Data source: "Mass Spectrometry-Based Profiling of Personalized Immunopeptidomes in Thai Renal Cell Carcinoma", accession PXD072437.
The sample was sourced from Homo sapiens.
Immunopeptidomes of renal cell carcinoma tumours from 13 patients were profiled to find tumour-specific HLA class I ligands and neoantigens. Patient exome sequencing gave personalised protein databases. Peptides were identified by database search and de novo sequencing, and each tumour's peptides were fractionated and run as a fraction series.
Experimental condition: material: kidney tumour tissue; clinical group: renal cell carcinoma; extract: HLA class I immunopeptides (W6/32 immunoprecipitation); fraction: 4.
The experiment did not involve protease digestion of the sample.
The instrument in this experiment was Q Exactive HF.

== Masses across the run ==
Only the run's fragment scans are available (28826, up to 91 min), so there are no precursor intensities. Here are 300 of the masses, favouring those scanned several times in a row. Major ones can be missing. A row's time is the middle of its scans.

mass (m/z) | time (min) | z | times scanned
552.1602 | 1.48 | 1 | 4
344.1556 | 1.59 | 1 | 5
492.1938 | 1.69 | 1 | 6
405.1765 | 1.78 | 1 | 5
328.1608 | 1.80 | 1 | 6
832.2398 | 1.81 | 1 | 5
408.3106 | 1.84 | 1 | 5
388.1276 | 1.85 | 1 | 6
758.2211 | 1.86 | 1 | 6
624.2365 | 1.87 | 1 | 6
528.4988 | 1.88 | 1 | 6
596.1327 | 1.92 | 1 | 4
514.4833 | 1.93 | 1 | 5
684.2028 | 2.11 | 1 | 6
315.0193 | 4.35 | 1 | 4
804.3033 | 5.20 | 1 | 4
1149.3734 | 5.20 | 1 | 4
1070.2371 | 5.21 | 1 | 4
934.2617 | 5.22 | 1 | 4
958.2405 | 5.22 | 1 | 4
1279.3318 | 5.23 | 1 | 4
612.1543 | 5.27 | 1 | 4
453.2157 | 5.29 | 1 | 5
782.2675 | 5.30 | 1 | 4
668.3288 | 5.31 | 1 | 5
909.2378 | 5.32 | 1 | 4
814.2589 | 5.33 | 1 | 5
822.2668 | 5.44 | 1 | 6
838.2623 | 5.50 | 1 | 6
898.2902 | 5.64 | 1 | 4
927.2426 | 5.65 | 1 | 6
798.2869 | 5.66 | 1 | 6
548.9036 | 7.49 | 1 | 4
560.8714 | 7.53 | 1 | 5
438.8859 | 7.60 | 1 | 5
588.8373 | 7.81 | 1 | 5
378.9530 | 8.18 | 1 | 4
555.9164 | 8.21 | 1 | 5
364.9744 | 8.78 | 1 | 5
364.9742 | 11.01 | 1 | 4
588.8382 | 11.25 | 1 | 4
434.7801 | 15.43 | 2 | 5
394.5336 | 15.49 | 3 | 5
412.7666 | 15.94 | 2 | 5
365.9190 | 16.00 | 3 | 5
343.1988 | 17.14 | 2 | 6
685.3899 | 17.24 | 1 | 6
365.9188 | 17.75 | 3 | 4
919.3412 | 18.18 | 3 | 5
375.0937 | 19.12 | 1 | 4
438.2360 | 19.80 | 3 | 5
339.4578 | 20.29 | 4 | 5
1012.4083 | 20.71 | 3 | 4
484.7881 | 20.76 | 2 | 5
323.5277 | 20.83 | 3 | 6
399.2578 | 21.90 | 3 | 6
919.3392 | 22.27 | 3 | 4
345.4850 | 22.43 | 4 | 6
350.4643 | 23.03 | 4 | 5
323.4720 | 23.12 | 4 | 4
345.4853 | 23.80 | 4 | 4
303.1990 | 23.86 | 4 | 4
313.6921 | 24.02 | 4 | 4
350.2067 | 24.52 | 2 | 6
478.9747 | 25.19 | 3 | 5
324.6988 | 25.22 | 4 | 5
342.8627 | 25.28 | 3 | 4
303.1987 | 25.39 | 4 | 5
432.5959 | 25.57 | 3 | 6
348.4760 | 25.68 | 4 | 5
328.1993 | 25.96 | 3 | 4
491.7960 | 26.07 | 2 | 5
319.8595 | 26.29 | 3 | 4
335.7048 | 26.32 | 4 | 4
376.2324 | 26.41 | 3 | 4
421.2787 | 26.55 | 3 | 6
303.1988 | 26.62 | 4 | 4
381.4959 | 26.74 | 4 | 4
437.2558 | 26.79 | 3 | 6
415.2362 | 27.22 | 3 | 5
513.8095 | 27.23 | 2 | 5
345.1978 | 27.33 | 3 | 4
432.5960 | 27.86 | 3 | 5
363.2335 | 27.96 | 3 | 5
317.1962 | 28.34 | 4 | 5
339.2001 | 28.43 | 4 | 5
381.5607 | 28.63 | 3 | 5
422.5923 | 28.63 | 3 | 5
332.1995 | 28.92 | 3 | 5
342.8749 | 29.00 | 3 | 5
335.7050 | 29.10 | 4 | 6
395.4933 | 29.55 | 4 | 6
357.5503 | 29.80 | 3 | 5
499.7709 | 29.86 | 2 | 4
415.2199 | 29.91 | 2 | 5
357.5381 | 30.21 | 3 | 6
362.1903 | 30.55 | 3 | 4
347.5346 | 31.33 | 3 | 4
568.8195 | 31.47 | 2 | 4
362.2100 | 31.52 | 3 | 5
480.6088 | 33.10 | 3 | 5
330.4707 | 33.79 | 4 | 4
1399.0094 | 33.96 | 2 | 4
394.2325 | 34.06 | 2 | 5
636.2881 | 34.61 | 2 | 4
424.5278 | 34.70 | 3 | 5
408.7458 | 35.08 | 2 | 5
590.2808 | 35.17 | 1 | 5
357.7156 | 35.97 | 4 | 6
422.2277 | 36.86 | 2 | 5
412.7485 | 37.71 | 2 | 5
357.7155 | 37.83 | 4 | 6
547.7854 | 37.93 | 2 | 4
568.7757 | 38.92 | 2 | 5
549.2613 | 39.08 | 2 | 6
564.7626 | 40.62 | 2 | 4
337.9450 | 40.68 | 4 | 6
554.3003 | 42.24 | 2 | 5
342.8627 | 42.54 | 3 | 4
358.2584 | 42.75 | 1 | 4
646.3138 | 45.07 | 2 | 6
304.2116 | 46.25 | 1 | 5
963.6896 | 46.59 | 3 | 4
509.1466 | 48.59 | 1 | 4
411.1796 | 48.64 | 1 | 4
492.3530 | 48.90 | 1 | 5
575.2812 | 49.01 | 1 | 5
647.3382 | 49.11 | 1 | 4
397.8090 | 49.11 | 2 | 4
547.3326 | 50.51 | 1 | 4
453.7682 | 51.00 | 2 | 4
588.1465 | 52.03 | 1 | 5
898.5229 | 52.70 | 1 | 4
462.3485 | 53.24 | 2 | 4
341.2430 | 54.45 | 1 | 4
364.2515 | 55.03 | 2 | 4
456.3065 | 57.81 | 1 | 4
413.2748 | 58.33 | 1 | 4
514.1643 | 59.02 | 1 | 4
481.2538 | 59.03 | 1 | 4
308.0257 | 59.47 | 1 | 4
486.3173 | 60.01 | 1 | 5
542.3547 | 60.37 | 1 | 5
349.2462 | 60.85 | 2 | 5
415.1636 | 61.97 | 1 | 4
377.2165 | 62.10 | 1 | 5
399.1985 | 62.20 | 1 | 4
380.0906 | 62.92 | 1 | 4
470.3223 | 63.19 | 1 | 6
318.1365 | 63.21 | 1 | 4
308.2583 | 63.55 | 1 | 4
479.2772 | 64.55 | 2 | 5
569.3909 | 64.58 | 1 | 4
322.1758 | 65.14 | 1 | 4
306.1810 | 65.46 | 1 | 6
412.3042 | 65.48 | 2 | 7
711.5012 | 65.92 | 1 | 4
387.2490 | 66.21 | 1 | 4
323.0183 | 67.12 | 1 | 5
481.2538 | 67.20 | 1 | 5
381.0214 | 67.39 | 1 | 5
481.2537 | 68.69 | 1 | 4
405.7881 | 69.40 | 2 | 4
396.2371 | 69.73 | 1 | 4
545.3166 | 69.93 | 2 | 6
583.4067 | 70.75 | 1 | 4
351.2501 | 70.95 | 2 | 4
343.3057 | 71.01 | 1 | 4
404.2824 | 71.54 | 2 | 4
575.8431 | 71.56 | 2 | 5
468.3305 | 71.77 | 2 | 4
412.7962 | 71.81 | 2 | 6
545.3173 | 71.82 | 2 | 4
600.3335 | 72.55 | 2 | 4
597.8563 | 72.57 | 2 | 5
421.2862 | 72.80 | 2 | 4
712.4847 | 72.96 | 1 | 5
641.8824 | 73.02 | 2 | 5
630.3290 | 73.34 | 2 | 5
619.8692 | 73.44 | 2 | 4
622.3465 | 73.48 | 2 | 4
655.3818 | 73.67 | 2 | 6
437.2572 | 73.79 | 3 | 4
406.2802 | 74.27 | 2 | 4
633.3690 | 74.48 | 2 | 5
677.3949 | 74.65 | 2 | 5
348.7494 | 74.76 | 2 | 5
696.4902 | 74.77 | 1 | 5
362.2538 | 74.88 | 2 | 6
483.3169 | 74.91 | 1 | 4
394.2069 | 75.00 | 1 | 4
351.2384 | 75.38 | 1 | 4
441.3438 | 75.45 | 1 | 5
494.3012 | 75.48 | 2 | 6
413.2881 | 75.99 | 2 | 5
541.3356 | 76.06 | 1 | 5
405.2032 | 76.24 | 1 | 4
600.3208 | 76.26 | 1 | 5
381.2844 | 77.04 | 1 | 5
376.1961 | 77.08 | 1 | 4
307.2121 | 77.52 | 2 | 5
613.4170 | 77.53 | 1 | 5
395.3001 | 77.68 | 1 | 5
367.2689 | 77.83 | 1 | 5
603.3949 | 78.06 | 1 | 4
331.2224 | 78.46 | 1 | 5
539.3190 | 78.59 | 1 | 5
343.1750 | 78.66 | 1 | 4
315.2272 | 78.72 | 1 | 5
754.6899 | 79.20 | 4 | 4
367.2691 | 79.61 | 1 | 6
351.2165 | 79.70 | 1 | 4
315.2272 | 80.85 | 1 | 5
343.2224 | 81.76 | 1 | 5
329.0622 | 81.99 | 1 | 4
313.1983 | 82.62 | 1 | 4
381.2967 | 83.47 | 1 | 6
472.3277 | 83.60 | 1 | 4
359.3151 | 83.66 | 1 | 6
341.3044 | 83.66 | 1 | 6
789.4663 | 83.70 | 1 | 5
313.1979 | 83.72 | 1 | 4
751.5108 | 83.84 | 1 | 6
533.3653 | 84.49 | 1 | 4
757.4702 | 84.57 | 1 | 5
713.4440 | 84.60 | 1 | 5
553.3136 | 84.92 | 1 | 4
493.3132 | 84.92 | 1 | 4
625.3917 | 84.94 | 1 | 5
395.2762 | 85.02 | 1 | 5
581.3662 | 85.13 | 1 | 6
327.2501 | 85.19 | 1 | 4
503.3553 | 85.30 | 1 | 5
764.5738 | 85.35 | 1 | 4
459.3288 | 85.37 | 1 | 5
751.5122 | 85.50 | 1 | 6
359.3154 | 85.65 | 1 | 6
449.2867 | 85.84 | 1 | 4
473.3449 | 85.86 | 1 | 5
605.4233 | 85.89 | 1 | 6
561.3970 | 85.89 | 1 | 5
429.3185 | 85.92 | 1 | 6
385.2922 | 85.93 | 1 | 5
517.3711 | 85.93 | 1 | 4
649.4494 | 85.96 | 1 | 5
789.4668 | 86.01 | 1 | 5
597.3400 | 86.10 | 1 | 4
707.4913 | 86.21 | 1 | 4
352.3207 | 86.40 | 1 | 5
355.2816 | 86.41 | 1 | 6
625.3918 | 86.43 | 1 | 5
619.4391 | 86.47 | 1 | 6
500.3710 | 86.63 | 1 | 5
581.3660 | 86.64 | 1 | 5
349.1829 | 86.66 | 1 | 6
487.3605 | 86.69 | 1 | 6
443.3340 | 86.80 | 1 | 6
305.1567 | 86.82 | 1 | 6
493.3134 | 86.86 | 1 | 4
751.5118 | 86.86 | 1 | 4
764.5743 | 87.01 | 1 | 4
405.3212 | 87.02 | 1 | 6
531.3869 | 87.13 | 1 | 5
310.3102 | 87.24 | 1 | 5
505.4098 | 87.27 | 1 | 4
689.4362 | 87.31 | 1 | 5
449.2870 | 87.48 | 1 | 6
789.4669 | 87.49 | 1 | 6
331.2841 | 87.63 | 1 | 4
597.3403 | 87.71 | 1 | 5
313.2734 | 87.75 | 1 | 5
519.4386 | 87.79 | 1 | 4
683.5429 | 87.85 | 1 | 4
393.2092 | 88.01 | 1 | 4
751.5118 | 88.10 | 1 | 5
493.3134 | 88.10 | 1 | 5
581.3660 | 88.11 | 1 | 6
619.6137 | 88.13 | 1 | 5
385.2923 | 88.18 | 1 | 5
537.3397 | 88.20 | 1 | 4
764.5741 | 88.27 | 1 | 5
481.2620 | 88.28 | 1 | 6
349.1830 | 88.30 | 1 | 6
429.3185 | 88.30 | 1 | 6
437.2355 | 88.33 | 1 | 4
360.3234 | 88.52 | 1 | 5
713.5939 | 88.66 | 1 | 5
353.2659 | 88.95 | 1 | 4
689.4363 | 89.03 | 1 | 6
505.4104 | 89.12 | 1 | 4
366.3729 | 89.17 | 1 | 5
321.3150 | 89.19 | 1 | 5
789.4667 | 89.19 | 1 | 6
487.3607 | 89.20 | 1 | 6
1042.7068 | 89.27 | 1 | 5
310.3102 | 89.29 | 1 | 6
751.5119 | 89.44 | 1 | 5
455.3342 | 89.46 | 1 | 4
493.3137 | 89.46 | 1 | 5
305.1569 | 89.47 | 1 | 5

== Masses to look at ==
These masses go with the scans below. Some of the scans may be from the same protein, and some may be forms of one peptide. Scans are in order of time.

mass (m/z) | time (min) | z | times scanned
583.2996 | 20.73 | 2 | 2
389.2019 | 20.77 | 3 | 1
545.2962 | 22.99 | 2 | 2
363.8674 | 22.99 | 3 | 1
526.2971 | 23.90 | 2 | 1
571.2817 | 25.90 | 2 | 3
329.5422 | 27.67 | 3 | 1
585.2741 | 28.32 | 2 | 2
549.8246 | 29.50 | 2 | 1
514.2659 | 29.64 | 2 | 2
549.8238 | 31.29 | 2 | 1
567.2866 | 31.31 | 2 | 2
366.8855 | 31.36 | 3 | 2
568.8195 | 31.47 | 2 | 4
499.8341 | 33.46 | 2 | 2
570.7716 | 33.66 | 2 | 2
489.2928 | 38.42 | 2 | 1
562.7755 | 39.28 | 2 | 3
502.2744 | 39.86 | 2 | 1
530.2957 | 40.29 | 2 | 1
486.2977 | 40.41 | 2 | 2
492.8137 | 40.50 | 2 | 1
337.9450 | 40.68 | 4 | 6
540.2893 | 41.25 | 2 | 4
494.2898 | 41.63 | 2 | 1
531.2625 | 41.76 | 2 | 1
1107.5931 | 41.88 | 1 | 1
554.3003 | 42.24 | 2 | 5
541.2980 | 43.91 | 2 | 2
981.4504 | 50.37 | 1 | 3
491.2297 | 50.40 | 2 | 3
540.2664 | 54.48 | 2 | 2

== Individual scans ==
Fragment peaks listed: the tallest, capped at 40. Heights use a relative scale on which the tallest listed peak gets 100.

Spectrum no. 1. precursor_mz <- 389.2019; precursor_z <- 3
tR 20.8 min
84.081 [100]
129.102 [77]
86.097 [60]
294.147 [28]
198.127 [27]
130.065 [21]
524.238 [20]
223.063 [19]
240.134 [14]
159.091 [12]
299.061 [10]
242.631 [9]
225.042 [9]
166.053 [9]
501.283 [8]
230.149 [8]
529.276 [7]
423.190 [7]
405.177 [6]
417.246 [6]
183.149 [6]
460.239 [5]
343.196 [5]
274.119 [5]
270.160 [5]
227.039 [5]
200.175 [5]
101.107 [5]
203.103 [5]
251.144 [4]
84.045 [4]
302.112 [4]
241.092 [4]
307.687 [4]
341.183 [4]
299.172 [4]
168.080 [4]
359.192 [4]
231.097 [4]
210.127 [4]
Ion assignments: imm E-H2O (84.045) | imm K-NH3 (84.081) | imm L/I (86.097) | a1 (101.107) | imm W (159.091) | y1 (166.053) | a2 (200.175) | y2-CH4SO (230.149) | y2 (294.147) | b3 (343.196) | y3-CH4SO (359.192) | y3-H2O (405.177) | y3 (423.190) | y4-CH4SO (460.239) | a4 (501.283) | y4 (524.238) | b4 (529.276)
Leading candidate: KVDWLTEKM[Oxidation] - very strong

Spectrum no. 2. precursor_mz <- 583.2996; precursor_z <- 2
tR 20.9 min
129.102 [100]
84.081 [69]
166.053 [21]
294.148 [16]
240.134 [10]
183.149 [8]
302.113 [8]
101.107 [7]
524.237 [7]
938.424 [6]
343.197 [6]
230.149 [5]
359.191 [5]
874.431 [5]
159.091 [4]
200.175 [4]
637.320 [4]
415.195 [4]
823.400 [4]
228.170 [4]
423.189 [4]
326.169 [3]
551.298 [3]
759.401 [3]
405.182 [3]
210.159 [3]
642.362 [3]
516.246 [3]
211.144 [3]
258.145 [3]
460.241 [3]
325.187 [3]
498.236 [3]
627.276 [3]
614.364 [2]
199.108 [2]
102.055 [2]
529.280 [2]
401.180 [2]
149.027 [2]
Same neutral mass as scan 1, at another charge and at about the same time. Recurring here: scan 1's b3, b4, y1, y2, y3 and y4.
Ion assignments: imm K-NH3 (84.081) | a1 (101.107) | imm E (102.055) | imm W (159.091) | y1 (166.053) | a2 (200.175) | b2-H2O (210.159) | b2-NH3 (211.144) | b2 (228.170) | y2-CH4SO (230.149) | y2 (294.148) | b3-H2O (325.187) | b3-NH3 (326.169) | b3 (343.197) | y3-CH4SO (359.191) | int VDW (401.180) | y3-H2O (405.182) | int DWL (415.195) | y3 (423.189) | y4-CH4SO (460.241) | int DWLT (516.246) | y4 (524.237) | b4 (529.280) | parent-CH4SO++ (551.298) | a5 (614.364) | y5 (637.320) | b5 (642.362) | y6-CH4SO (759.401) | y6 (823.400) | y7-CH4SO (874.431) | y7 (938.424)
Leading candidate: KVDWLTEKM[Oxidation] - very strong

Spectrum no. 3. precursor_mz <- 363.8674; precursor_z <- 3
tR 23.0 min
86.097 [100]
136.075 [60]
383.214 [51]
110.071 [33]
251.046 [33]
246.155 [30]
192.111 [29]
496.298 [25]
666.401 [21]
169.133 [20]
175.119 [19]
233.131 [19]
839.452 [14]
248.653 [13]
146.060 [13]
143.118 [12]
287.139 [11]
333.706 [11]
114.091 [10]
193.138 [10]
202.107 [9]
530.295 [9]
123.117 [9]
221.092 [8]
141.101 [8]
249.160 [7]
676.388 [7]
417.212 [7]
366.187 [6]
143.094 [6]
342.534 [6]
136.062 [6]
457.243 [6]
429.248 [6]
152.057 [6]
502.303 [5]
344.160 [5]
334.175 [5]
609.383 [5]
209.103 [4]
Ion assignments: imm L/I (86.097) | imm H (110.071) | imm Y (136.075) | y1 (175.119) | y3++ (192.111) | int HA (209.103) | int YG (221.092) | a2 (233.131) | y2 (246.155) | y4++ (248.653) | y6++ (333.706) | int LYG (334.175) | parent-CH4SO+++ (342.534) | y3-NH3 (366.187) | y3 (383.214) | b4-CH4SO (417.212) | y4 (496.298) | b5-CH4SO (530.295) | y5 (609.383) | y6 (666.401)
Leading candidate: M[Oxidation]LYGLIHAR - very strong

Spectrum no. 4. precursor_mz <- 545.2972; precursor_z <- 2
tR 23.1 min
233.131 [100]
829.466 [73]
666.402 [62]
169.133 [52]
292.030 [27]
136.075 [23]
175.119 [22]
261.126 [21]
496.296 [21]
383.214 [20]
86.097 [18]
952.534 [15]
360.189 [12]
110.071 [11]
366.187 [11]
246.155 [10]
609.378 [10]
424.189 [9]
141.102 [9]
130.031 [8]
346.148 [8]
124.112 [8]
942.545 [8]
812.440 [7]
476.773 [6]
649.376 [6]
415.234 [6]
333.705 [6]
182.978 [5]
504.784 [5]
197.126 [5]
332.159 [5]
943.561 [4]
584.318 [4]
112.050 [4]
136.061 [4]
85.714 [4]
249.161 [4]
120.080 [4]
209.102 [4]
Same neutral mass as scan 3, in a different charge state and at about the same time. Recurring here: scan 3's y1, y2, y3, y4, y5, y6 and y6++.
Ion assignments: imm L/I (86.097) | imm H (110.071) | imm Y (136.075) | y1 (175.119) | b2-CH4SO (197.126) | int HA (209.102) | a2 (233.131) | y2 (246.155) | b2 (261.126) | y6++ (333.705) | b3-CH4SO (360.189) | y3-NH3 (366.187) | y3 (383.214) | y7++ (415.234) | b3 (424.189) | y4 (496.296) | y5 (609.378) | y6-NH3 (649.376) | y6 (666.402) | y7-NH3 (812.440) | y7 (829.466) | y8 (942.545)
Leading candidate: M[Oxidation]LYGLIHAR - very strong

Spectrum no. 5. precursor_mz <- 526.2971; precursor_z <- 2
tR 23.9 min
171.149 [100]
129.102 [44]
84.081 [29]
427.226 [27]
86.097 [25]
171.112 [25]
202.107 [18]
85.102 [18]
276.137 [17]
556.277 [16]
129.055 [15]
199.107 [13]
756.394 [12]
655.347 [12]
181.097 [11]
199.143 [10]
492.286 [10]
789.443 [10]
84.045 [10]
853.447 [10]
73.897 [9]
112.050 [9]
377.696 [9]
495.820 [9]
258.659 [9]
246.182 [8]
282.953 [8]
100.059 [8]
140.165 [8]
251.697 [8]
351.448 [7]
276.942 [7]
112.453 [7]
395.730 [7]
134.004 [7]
Ion assignments: imm K-NH3 (84.081) | a2 (171.149) | b2 (199.143) | y2 (246.182) | y7++ (427.226) | y4 (556.277) | y5 (655.347) | y6 (756.394) | y7-CH4SO (789.443) | y7 (853.447)
Leading candidate: VVPTVYM[Oxidation]KV - very strong

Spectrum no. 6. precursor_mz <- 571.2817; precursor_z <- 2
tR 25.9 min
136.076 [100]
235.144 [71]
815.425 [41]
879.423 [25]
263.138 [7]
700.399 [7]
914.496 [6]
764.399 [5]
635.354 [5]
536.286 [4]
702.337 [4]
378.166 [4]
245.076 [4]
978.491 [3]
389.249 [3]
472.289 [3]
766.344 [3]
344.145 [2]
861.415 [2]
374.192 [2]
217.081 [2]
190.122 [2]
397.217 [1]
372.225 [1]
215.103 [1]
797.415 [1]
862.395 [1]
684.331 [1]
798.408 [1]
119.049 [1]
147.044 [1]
Ion assignments: imm Y (136.076) | int VD (215.103) | int DE-CO (217.081) | a2 (235.144) | int DE (245.076) | b2 (263.138) | int VDE (344.145) | y3-NH3 (372.225) | y6-NH3++ (374.192) | b3 (378.166) | y3 (389.249) | y4-CH4SO (472.289) | y4 (536.286) | y5 (635.354) | y6-CH4SO (700.399) | y6 (764.399) | y7-CH4SO (815.425) | y7-H2O (861.415) | y7-NH3 (862.395) | y7 (879.423) | y8-CH4SO (914.496) | y8 (978.491)
Leading candidate: YVDEVM[Oxidation]TRL - very strong

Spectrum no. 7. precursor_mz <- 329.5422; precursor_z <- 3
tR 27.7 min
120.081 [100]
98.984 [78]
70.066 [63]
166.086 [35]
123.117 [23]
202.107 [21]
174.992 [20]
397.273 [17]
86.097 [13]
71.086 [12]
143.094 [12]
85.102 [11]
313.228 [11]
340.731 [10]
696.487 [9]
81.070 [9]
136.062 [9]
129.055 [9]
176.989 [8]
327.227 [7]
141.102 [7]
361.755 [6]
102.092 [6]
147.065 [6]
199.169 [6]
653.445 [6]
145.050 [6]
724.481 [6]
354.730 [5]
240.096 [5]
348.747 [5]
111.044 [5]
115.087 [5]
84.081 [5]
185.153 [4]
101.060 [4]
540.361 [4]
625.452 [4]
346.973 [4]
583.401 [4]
Ion assignments: imm P (70.066) | imm K-NH3 (84.081) | imm L/I (86.097) | a2 (115.087) | imm F (120.081) | y1 (166.086) | b6++ (327.227) | b5 (540.361) | a6 (625.452) | b6 (653.445)
Leading candidate: AARKLLPAF - strong

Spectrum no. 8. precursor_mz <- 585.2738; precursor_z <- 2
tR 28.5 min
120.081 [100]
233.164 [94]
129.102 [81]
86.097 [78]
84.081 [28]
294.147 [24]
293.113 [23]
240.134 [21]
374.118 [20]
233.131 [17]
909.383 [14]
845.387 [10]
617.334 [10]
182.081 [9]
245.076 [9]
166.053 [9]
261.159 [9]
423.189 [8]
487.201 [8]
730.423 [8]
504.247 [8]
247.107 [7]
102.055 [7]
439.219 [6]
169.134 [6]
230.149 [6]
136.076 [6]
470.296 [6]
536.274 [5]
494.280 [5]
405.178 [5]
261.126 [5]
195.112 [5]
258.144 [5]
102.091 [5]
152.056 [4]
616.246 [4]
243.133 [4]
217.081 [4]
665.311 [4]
Ion assignments: imm K-NH3 (84.081) | imm L/I (86.097) | imm E (102.055) | imm F (120.081) | y1 (166.053) | int DE-CO (217.081) | y2-CH4SO (230.149) | a2 (233.164) | int EK-H2O (240.134) | int EL (243.133) | int DE (245.076) | int EK (258.144) | b2 (261.159) | y2 (294.147) | int DEE (374.118) | y3-H2O (405.178) | y3 (423.189) | int IDEE (487.201) | y4 (536.274) | y5 (665.311) | y7-CH4SO (845.387) | y7 (909.383)
Leading candidate: FIDEELEKM[Oxidation] - very strong

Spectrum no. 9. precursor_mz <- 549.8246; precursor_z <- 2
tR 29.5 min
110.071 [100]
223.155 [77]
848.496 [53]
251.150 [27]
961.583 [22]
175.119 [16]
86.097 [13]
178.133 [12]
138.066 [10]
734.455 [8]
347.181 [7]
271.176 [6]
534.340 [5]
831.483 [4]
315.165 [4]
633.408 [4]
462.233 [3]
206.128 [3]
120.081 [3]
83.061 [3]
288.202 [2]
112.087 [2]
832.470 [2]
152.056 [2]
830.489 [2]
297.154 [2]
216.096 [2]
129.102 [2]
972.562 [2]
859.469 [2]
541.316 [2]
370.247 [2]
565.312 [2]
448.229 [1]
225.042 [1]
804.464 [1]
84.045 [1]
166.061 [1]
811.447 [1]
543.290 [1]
Ion assignments: imm L/I (86.097) | imm H (110.071) | imm R-NH3 (112.087) | imm F (120.081) | y1 (175.119) | int NT (216.096) | a2 (223.155) | b2 (251.150) | y2-NH3 (271.176) | y2 (288.202) | int NTV-H2O (297.154) | int NTV (315.165) | b3-H2O (347.181) | y3-NH3 (370.247) | b4-H2O (448.229) | int NTVF (462.233) | y4 (534.340) | parent-NH3++ (541.316) | b5 (565.312) | y5 (633.408) | y6 (734.455) | b7 (811.447) | y7-H2O (830.489) | y7 (848.496) | y8 (961.583)
Leading candidate: HINTVFVLR - very strong

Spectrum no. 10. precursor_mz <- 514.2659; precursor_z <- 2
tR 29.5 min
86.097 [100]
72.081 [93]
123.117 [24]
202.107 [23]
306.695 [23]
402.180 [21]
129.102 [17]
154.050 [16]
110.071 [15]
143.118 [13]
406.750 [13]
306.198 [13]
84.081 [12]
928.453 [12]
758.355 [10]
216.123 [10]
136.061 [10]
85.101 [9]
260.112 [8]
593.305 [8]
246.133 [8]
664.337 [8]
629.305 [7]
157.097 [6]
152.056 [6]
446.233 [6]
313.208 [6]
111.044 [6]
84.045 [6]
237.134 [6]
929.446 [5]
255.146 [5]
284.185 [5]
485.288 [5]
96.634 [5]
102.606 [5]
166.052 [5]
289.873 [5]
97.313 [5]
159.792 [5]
Ion assignments: imm V (72.081) | imm E-H2O (84.045) | imm L/I (86.097) | imm H (110.071) | a2 (129.102) | b2 (157.097) | y1 (166.052) | int HV (237.134) | y3 (402.180) | y5 (629.305) | y6 (758.355) | y8 (928.453)
Leading candidate: VGIENIHVM[Oxidation] - very strong

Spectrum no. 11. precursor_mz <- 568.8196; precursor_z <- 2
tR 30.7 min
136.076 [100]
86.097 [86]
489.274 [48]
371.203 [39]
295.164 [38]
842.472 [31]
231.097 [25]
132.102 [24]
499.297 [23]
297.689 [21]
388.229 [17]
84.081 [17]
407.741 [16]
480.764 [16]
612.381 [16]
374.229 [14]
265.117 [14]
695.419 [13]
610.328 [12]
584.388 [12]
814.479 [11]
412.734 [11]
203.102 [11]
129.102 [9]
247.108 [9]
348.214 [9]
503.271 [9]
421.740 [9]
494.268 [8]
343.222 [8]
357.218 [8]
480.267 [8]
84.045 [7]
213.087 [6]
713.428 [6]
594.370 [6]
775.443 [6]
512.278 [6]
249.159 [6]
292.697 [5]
Ion assignments: imm E-H2O (84.045) | imm K-NH3 (84.081) | imm L/I (86.097) | y1 (132.102) | imm Y (136.076) | int TE-CO (203.102) | int TE-H2O (213.087) | int TE (231.097) | y2 (295.164) | b5-H2O++ (297.689) | b6-H2O++ (348.214) | b6++ (357.218) | b3 (371.203) | b7-H2O++ (412.734) | b7++ (421.740) | b8-H2O++ (494.268) | b4 (499.297) | b8++ (503.271) | a5 (584.388) | b5-H2O (594.370) | b5 (612.381) | b6-H2O (695.419) | b6 (713.428) | a7 (814.479) | b7 (842.472)
Leading candidate: RVDKITEYL - very strong

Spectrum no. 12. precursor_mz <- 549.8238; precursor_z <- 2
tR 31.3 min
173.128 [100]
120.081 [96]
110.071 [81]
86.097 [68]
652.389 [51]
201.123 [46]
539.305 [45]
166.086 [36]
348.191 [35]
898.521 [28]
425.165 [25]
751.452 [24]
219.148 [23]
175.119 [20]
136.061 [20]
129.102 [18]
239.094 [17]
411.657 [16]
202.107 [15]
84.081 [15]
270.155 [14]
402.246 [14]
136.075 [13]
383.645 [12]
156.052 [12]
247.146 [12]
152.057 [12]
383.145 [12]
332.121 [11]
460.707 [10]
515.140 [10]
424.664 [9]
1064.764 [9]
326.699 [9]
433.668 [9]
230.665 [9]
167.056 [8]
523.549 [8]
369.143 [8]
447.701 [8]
Ion assignments: imm L/I (86.097) | imm H (110.071) | imm F (120.081) | a2 (173.128) | y1 (175.119) | b2 (201.123) | int FV-CO (219.148) | int FV (247.146) | y4++ (270.155) | y5++ (326.699) | b3 (348.191) | y3 (402.246) | y4 (539.305) | y5 (652.389) | y6 (751.452) | y7 (898.521)
Leading candidate: SLFVLHVQR - very strong

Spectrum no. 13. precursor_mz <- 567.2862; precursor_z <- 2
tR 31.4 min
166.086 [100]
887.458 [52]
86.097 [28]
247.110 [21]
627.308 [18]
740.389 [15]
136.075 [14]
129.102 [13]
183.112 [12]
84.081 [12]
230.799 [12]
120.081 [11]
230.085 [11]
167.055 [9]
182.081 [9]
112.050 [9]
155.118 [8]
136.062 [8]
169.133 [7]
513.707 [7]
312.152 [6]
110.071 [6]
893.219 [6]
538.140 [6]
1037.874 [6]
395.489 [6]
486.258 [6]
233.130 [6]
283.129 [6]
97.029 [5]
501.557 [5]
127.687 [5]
Ion assignments: imm L/I (86.097) | imm F (120.081) | imm Y (136.075) | y1 (182.081) | b2-CH4SO (183.112) | b2 (247.110) | y2 (283.129) | y5 (627.308) | y6 (740.389) | y7 (887.458)
Leading candidate: VM[Oxidation]FLSRTTY - very strong

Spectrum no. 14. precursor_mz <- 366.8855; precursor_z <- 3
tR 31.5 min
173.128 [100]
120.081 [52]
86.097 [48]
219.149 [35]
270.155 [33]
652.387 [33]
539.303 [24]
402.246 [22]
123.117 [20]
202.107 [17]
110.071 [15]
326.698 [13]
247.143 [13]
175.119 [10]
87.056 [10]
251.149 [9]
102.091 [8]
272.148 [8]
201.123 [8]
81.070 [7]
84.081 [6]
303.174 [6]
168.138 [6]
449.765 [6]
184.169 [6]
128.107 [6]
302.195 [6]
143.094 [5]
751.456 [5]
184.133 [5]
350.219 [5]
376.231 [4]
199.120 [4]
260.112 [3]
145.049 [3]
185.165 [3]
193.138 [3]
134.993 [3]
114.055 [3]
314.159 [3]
The same neutral mass as scan 12, in a different charge state and at about the same time. The peaks in common include scan 12's b2, y1, y3, y4, y4++, y5, y5++ and y6.
Ion assignments: imm L/I (86.097) | imm H (110.071) | imm F (120.081) | a2 (173.128) | y1 (175.119) | b2 (201.123) | int FV-CO (219.149) | int FV (247.143) | int LH (251.149) | y4++ (270.155) | y2 (303.174) | y5++ (326.698) | int VLH (350.219) | y6++ (376.231) | y3 (402.246) | y7++ (449.765) | y4 (539.303) | y5 (652.387) | y6 (751.456)
Leading candidate: SLFVLHVQR - very strong

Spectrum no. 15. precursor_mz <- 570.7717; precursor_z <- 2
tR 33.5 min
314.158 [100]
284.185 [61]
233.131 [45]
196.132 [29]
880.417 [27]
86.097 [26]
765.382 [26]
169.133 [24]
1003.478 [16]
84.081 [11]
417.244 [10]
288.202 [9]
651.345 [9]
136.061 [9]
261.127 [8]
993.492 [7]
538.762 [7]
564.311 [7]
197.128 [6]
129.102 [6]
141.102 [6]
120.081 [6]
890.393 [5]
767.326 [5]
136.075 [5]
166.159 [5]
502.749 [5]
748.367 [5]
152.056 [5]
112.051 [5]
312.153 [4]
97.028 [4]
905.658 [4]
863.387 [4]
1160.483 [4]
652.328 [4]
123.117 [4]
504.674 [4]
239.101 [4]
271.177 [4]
Ion assignments: imm L/I (86.097) | imm F (120.081) | b2-CH4SO (197.128) | a2 (233.131) | b2 (261.127) | y2-NH3 (271.177) | y2 (288.202) | b3-CH4SO (312.153) | y3 (417.244) | y4 (564.311) | y5 (651.345) | y6-NH3 (748.367) | y6 (765.382) | y7-NH3 (863.387) | y7 (880.417) | y8 (993.492)
Leading candidate: M[Oxidation]LDNSFERL - very strong

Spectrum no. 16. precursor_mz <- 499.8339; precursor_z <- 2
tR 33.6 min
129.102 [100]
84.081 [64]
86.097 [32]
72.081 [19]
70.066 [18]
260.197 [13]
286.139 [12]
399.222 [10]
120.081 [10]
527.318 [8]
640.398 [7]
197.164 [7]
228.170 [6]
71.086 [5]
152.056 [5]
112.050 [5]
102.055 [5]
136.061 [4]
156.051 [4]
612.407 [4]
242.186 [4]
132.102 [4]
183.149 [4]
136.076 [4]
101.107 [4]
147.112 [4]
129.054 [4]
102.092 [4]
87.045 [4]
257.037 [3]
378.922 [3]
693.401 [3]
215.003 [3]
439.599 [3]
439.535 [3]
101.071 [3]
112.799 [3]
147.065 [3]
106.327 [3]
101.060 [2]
Ion assignments: imm V (72.081) | imm K-NH3 (84.081) | imm L/I (86.097) | a1 (101.107) | y1 (132.102) | b2 (242.186) | y2 (260.197) | int DAV (286.139) | int IDAV (399.222) | b5 (527.318) | a6 (612.407) | b6 (640.398)
Leading candidate: KIDAVIVKL - strong; else KIVIADVKL - very weak
More than one peptide fits the precursor and some of the fragments.

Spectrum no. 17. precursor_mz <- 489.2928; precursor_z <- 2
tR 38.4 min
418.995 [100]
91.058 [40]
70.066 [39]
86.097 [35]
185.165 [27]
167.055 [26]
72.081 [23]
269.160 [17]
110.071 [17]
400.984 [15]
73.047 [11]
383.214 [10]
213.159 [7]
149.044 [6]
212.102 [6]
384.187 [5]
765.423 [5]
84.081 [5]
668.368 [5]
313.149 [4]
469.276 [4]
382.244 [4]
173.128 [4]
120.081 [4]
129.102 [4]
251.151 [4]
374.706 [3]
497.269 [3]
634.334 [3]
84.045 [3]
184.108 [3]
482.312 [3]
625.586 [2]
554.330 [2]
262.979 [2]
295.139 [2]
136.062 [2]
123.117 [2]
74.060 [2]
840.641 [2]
Ion assignments: imm P (70.066) | imm V (72.081) | imm T (74.060) | imm L/I (86.097) | imm H (110.071) | int PN-CO (184.108) | a2 (185.165) | int PN (212.102) | b2 (213.159) | y2-H2O (251.151) | y2 (269.160) | int PNT-H2O (295.139) | int PNT (313.149) | y7-NH3++ (374.706) | y3 (382.244) | y7++ (383.214) | int PNTA (384.187) | int PNTAL (497.269) | y5 (554.330) | y6 (668.368) | y7 (765.423)
Leading candidate: VLPNTALHL - very strong

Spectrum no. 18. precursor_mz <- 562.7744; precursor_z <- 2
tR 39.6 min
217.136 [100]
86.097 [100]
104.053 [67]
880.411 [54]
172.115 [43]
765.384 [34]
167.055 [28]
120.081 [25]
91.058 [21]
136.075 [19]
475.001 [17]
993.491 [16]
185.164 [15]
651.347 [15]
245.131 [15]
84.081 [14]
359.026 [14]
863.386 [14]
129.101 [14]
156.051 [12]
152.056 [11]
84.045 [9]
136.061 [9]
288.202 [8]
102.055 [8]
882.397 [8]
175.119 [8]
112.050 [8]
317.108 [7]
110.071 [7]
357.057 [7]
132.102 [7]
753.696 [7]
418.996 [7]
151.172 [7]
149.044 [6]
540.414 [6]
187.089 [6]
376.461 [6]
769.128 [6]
Against scan 15, the neutral mass is about 15.99 Da lighter. Shared peaks include scan 15's y2, y5, y6, y7 and y8. Shifted by that mass: scan 15's b2 to 245.131.
Ion assignments: imm E-H2O (84.045) | imm L/I (86.097) | imm E (102.055) | imm M (104.053) | imm F (120.081) | y1 (132.102) | a2 (217.136) | b2 (245.131) | y2 (288.202) | int DNS (317.108) | y5 (651.347) | y6 (765.384) | y7-NH3 (863.386) | y7 (880.411) | y8 (993.491)
Leading candidate: MLDNSFERL - very strong

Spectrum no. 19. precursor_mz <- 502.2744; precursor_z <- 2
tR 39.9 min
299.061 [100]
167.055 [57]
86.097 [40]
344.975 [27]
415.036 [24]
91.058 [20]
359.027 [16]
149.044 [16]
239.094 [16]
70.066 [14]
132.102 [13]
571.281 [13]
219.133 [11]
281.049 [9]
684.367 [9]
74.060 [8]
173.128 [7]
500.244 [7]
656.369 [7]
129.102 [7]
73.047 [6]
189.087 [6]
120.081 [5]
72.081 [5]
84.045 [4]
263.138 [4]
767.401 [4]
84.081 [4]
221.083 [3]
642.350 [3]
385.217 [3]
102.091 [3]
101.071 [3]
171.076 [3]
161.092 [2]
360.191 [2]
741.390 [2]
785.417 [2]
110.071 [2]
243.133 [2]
Ion assignments: imm T (74.060) | imm L/I (86.097) | y1 (132.102) | y2 (219.133) | b3 (385.217) | b4 (500.244) | b5 (571.281) | a6 (656.369) | b6 (684.367) | b7-H2O (767.401) | b7 (785.417)
Leading candidate: RLDDALTSI - very strong

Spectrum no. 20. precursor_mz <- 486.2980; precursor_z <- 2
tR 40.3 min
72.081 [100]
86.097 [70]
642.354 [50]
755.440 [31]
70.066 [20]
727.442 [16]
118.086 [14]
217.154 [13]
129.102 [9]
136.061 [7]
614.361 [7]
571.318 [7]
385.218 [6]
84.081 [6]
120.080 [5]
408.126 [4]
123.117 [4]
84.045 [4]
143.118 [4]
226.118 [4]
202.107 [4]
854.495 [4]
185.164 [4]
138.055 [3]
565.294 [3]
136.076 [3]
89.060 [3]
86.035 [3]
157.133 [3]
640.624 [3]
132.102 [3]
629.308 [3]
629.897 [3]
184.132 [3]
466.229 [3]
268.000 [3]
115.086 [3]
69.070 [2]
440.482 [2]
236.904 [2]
Ion assignments: imm V (72.081) | imm L/I (86.097) | y1 (118.086) | y2 (217.154) | b3 (385.218) | b5 (571.318) | a6 (614.361) | b6 (642.354) | a7 (727.442) | b7 (755.440)
Leading candidate: RLDSVAIVV - very strong

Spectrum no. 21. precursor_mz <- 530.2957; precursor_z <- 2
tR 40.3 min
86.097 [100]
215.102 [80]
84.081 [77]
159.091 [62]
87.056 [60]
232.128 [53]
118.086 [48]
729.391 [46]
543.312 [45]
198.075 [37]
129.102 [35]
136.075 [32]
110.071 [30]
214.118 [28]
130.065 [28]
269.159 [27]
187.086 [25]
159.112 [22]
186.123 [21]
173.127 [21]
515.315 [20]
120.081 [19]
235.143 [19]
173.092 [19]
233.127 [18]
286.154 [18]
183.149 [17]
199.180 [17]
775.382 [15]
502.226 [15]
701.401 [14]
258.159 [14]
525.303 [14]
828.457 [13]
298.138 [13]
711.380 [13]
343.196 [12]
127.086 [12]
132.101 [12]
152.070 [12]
Ion assignments: imm K-NH3 (84.081) | imm N (87.056) | y1 (118.086) | imm W (159.091) | y2-H2O (214.118) | y2-NH3 (215.102) | y2 (232.128) | b3 (343.196) | int DTVW (502.226) | a5 (515.315) | b5-H2O (525.303) | b5 (543.312) | a6 (701.401) | b6-H2O (711.380) | b6 (729.391) | b7 (828.457)
Leading candidate: KVDTVWVNV - very strong

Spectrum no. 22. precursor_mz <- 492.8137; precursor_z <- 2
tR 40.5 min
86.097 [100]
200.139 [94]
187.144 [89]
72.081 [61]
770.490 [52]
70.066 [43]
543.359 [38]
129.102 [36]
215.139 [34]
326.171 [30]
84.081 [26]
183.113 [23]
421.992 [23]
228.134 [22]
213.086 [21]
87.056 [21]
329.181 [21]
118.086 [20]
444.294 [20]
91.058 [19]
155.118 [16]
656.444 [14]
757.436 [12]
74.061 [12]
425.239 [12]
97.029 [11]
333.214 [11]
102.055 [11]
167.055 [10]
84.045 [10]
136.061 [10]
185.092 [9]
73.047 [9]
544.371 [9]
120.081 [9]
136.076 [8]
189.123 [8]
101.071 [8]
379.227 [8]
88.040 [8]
Ion assignments: imm V (72.081) | a1 (74.061) | imm L/I (86.097) | imm N (87.056) | a2 (187.144) | int LN-CO (200.139) | b2 (215.139) | int LN (228.134) | b3 (329.181) | b4-NH3 (425.239) | y4 (444.294) | y5 (543.359) | y6 (656.444) | y7 (770.490)
Leading candidate: TLNIVLVGR - very strong

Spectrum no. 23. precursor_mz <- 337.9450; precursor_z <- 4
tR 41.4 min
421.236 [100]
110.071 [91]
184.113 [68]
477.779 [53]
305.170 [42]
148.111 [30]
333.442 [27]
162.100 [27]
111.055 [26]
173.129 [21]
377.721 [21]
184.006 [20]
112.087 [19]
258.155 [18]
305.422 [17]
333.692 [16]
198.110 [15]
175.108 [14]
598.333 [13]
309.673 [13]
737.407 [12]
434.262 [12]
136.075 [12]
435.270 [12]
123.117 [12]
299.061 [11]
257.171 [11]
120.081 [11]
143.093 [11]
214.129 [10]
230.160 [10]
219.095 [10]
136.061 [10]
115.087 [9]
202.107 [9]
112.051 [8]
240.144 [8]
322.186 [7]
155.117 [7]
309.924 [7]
Ion assignments: imm H (110.071) | imm R-NH3 (112.087) | imm F (120.081) | imm Y (136.075) | b3++ (198.110) | a2 (230.160) | b2-H2O (240.144) | b2 (258.155) | parent-H2O++++ (333.442) | parent-H2O++++ 13C (333.692) | y5++ (377.721) | y6++ (434.262) | y3 (435.270) | y7++ (477.779) | y4 (598.333) | y5-NH3 (737.407)
Leading candidate: RTHSLRYFRL - very strong

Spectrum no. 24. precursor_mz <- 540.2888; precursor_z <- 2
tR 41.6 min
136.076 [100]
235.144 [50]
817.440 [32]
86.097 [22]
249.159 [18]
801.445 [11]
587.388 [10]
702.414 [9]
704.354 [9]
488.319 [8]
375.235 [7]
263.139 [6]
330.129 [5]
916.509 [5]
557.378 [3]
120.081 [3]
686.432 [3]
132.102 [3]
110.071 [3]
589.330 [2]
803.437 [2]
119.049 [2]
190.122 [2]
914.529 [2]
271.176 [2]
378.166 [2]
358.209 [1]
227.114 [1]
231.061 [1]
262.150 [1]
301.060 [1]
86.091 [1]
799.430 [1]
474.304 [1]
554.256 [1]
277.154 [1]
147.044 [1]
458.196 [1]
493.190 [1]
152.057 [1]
Ion assignments: imm L/I (86.097) | y1 (132.102) | imm Y (136.076) | int DD (231.061) | a2 (235.144) | b2 (263.139) | y2-NH3 (271.176) | int VDD (330.129) | y3-NH3 (358.209) | y3 (375.235) | b3 (378.166) | y4 (488.319) | b4 (493.190) | y5 (587.388) | y6 (702.414) | y7-H2O (799.430) | y7 (817.440) | y8 (916.509)
Leading candidate: YVDDVISRI - very strong

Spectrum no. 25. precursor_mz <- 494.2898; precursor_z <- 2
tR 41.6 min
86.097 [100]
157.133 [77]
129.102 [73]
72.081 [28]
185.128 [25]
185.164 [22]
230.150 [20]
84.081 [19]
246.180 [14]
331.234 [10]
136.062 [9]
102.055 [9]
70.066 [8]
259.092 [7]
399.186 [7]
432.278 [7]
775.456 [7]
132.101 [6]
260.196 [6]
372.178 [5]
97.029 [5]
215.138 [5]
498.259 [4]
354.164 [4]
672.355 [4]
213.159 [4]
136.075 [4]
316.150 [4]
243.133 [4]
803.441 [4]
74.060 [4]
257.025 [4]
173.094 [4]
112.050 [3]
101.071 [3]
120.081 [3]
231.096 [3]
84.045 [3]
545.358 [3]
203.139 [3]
Ion assignments: imm T (74.060) | imm E-H2O (84.045) | imm K-NH3 (84.081) | imm L/I (86.097) | imm E (102.055) | y1 (132.101) | a2 (157.133) | b2 (185.128) | y2 (203.139) | int LT (215.138) | int TK (230.150) | int EE-CO (231.096) | int LE (243.133) | int EE (259.092) | y3 (331.234) | int LEE-H2O (354.164) | int LEE (372.178) | y4 (432.278) | y5 (545.358) | y7 (803.441)
Leading candidate: ALEELTKAL - very strong

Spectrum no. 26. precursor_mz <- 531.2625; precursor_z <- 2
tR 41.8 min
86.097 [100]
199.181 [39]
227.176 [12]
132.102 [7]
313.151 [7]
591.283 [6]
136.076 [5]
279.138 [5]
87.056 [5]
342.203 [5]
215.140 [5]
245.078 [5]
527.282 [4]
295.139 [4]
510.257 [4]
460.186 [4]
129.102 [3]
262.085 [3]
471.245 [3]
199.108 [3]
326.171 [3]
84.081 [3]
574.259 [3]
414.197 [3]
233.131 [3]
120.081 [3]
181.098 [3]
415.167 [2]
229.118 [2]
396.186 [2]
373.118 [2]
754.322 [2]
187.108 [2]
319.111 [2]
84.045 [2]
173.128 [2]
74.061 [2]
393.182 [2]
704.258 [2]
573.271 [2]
Ion assignments: imm T (74.061) | imm E-H2O (84.045) | imm L/I (86.097) | imm N (87.056) | y1 (132.102) | int PT-H2O (181.098) | int PT (199.108) | a2 (199.181) | y2-CH4SO (215.140) | b2 (227.176) | int LD (229.118) | int DE (245.078) | int NM[Oxidation] (262.085) | y2 (279.138) | int PTN-H2O (295.139) | int PTN (313.151) | b3 (342.203) | y3 (393.182) | int PTNM[Oxidation] (460.186) | b4 (471.245) | y5-CH4SO (527.282) | y5-H2O (573.271) | y5-NH3 (574.259) | y5 (591.283)
Leading candidate: LLDEPTNM[Oxidation]L - very strong

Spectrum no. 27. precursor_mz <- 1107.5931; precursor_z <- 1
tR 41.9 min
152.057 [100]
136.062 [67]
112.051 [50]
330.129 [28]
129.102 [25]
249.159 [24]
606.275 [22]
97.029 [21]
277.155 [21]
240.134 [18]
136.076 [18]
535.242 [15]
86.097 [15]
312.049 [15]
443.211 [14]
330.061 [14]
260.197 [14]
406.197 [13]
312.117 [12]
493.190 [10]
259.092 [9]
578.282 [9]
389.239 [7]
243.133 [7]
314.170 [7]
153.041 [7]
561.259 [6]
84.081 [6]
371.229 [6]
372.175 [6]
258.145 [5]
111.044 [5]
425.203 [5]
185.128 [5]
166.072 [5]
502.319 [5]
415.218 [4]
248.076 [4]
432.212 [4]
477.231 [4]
Ion assignments: imm K-NH3 (84.081) | imm L/I (86.097) | imm Y (136.076) | a2 (249.159) | y2 (260.197) | b2 (277.155) | int EEA-H2O (312.117) | int EAI (314.170) | int EEA (330.129) | y3-H2O (371.229) | int IEE (372.175) | y3 (389.239) | b3 (406.197) | int IEEA (443.211) | y4 (502.319) | b4 (535.242) | a5 (578.282) | b5 (606.275)
Leading candidate: YIEEAIEKL - very strong

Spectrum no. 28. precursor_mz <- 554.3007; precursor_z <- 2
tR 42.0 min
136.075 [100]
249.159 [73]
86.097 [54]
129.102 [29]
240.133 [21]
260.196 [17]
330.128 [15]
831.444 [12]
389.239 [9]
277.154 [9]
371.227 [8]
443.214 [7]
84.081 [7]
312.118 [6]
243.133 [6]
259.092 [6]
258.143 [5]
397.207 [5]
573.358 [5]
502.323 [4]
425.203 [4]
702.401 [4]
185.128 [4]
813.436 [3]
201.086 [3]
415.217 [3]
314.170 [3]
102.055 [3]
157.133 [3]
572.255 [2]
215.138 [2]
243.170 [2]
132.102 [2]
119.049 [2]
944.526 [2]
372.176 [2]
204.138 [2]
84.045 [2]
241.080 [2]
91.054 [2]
Same neutral mass as scan 27, in a different charge state and at about the same time. The peaks in common include scan 27's b2, y2, y3 and y4.
Ion assignments: imm E-H2O (84.045) | imm K-NH3 (84.081) | imm L/I (86.097) | imm E (102.055) | y1 (132.102) | imm Y (136.075) | int AI-CO (157.133) | int AI (185.128) | int EA (201.086) | int IE-CO (215.138) | int EK-H2O (240.133) | int EE-H2O (241.080) | int IE (243.133) | y2-NH3 (243.170) | a2 (249.159) | int EK (258.143) | int EE (259.092) | y2 (260.196) | b2 (277.154) | int EEA-H2O (312.118) | int EAI (314.170) | int EEA (330.128) | y3-H2O (371.227) | int IEE (372.176) | y3 (389.239) | int IEEA (443.214) | y4 (502.323) | y5 (573.358) | y6 (702.401) | y7-H2O (813.436) | y7 (831.444) | y8 (944.526)
Leading candidate: YIEEAIEKL - very strong

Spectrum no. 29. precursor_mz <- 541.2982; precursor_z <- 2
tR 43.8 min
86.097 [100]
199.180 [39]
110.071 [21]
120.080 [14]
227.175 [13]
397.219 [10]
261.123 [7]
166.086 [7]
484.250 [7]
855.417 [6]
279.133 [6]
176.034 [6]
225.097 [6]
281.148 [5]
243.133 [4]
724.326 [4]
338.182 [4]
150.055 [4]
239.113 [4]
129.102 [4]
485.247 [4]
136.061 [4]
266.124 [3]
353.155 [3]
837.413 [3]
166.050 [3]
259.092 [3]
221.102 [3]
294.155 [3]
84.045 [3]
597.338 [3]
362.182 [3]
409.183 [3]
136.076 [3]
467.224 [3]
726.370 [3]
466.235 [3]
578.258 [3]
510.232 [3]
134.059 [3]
Ion assignments: imm E-H2O (84.045) | imm L/I (86.097) | imm H (110.071) | a2 (199.180) | int SH (225.097) | b2 (227.175) | y2-NH3 (243.133) | int EE (259.092) | int HQ (266.124) | int LSH (338.182) | int SHQ (353.155) | y3 (397.219) | y4-H2O (466.235) | y4-NH3 (467.224) | y4 (484.250) | y5 (597.338) | y6 (726.370) | y7-H2O (837.413) | y7 (855.417)
Leading candidate: LLEELSHQL - very strong

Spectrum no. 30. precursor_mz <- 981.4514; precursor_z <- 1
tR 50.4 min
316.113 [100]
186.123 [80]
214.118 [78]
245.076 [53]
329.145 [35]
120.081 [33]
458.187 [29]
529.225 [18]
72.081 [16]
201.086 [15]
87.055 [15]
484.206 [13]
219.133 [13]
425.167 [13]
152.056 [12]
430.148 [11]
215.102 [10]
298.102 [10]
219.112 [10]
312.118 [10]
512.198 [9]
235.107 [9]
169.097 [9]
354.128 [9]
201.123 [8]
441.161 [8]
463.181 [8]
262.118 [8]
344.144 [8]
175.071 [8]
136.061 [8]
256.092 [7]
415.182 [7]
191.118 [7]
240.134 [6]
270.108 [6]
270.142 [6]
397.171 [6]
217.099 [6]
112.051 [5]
Ion assignments: imm V (72.081) | a1 (87.055) | imm F (120.081) | int SS (175.071) | a2 (186.123) | int AF-CO (191.118) | int EA (201.086) | y2-H2O (201.123) | b2 (214.118) | int VD (215.102) | int AF (219.112) | y2 (219.133) | int FS (235.107) | int DE (245.076) | int DEA-H2O (298.102) | int DEA (316.113) | b3 (329.145) | int VDE (344.144) | int VDEA (415.182) | b4-NH3 (441.161) | b4 (458.187) | int DEAF (463.181) | b5-NH3 (512.198) | b5 (529.225)
Leading candidate: NVDEAFSSL - very strong

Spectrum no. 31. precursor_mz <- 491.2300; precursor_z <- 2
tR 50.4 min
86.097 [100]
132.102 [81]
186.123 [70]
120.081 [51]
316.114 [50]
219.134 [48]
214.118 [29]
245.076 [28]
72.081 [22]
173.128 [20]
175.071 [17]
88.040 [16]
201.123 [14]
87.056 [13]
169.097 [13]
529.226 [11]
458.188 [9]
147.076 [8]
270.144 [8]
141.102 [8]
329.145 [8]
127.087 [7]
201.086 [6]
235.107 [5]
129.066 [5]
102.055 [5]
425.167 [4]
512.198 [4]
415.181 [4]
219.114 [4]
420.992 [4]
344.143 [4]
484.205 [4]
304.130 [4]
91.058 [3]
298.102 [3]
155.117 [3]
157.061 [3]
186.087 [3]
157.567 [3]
The same neutral mass as scan 30, in a different charge state and at about the same time. Shared peaks include scan 30's b2, b3, b4, b5 and y2.
Ion assignments: imm V (72.081) | imm L/I (86.097) | a1 (87.056) | imm D (88.040) | imm E (102.055) | imm F (120.081) | y1 (132.102) | int SS-CO (147.076) | int SS-H2O (157.061) | int SS (175.071) | a2 (186.123) | int EA (201.086) | y2-H2O (201.123) | b2 (214.118) | int AF (219.114) | y2 (219.134) | int FS (235.107) | int DE (245.076) | int DEA-H2O (298.102) | int DEA (316.114) | b3 (329.145) | int VDE (344.143) | int VDEA (415.181) | b4 (458.188) | b5-NH3 (512.198) | b5 (529.226)
Leading candidate: NVDEAFSSL - very strong

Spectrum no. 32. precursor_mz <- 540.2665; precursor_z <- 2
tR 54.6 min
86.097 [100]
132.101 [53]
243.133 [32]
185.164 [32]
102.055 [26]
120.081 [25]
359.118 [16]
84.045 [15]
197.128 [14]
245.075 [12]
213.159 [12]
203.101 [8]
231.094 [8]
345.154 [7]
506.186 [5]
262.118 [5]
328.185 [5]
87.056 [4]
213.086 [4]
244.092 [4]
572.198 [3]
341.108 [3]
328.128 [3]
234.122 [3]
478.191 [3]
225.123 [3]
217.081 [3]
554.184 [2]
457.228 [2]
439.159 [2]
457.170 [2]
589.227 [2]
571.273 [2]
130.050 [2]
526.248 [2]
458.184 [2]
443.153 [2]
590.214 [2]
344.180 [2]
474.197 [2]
Ion assignments: imm E-H2O (84.045) | imm L/I (86.097) | imm N (87.056) | imm E (102.055) | imm F (120.081) | y1 (132.101) | a2 (185.164) | b2 (213.159) | int DE-CO (217.081) | int NF-CO (234.122) | y2-H2O (243.133) | int EN (244.092) | int DE (245.075) | int NF (262.118) | b3 (328.185) | int DEN-H2O (341.108) | y3-H2O (344.180) | int DEN (359.118) | b4 (457.228) | int VDEN (458.184) | int DENF (506.186) | b5 (571.273)
Leading candidate: LVDENFTEL - very strong

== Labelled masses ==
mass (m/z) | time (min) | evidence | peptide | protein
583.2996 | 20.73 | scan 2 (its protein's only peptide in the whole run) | KVDWLTEKM[Oxidation] | EIF4A1 (or a close relative) (rests on one peptide)
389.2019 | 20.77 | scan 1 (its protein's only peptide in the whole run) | KVDWLTEKM[Oxidation] | EIF4A1 (or a close relative) (rests on one peptide)
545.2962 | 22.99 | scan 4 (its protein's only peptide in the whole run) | M[Oxidation]LYGLIHAR | CSNK2B (rests on one peptide)
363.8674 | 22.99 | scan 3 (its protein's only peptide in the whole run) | M[Oxidation]LYGLIHAR | CSNK2B (rests on one peptide)
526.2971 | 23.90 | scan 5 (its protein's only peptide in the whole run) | VVPTVYM[Oxidation]KV | ERGIC3 (rests on one peptide)
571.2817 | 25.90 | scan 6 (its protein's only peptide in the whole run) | YVDEVM[Oxidation]TRL | SIRT6 (rests on one peptide)
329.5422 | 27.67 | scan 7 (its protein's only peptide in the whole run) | AARKLLPAF | EDEM2 (rests on one peptide)
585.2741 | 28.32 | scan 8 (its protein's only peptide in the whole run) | FIDEELEKM[Oxidation] | SETDB1 (rests on one peptide)
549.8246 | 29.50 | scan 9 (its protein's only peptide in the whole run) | HINTVFVLR | GUCY1B1 (rests on one peptide)
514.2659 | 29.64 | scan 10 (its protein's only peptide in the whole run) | VGIENIHVM[Oxidation] | MTMR6 (rests on one peptide)
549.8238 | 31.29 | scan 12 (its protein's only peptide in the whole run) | SLFVLHVQR | MYO1C (rests on one peptide)
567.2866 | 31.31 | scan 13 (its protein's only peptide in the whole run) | VM[Oxidation]FLSRTTY | NR1D1 (rests on one peptide)
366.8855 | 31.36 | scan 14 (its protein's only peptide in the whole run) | SLFVLHVQR | MYO1C (rests on one peptide)
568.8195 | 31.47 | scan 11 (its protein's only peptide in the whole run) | RVDKITEYL | AP1B1 (or a close relative) (rests on one peptide)
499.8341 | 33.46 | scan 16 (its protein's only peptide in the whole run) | KIDAVIVKL | PKD2 (rests on one peptide)
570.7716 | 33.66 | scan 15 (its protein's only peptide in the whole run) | M[Oxidation]LDNSFERL | R3HDM4 (rests on one peptide)
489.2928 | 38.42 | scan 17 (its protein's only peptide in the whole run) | VLPNTALHL | MVP (rests on one peptide)
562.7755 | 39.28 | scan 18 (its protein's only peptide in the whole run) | MLDNSFERL | R3HDM4 (rests on one peptide)
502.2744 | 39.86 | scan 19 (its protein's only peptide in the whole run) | RLDDALTSI | AGMO (rests on one peptide)
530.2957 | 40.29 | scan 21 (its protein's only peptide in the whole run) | KVDTVWVNV | THUMPD3 (rests on one peptide)
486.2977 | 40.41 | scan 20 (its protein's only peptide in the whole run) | RLDSVAIVV | RANBP17 (rests on one peptide)
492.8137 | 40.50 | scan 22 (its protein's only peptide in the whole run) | TLNIVLVGR | GIMAP8 (rests on one peptide)
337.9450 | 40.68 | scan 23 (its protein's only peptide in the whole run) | RTHSLRYFRL | MR1 (rests on one peptide)
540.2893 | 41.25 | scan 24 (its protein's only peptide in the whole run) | YVDDVISRI | MED27 (rests on one peptide)
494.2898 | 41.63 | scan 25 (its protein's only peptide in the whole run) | ALEELTKAL | SUGT1 (rests on one peptide)
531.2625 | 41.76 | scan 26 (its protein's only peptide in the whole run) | LLDEPTNM[Oxidation]L | ABCF3 (rests on one peptide)
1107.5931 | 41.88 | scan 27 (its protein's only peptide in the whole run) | YIEEAIEKL | GLUL (rests on one peptide)
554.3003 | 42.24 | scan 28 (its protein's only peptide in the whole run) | YIEEAIEKL | GLUL (rests on one peptide)
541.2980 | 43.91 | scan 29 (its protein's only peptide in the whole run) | LLEELSHQL | IKBKE (rests on one peptide)
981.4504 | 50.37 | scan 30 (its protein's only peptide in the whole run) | NVDEAFSSL | RAB13 (rests on one peptide)
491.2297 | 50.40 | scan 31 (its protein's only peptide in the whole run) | NVDEAFSSL | RAB13 (rests on one peptide)
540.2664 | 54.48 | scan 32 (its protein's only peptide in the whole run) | LVDENFTEL | UBE2K (rests on one peptide)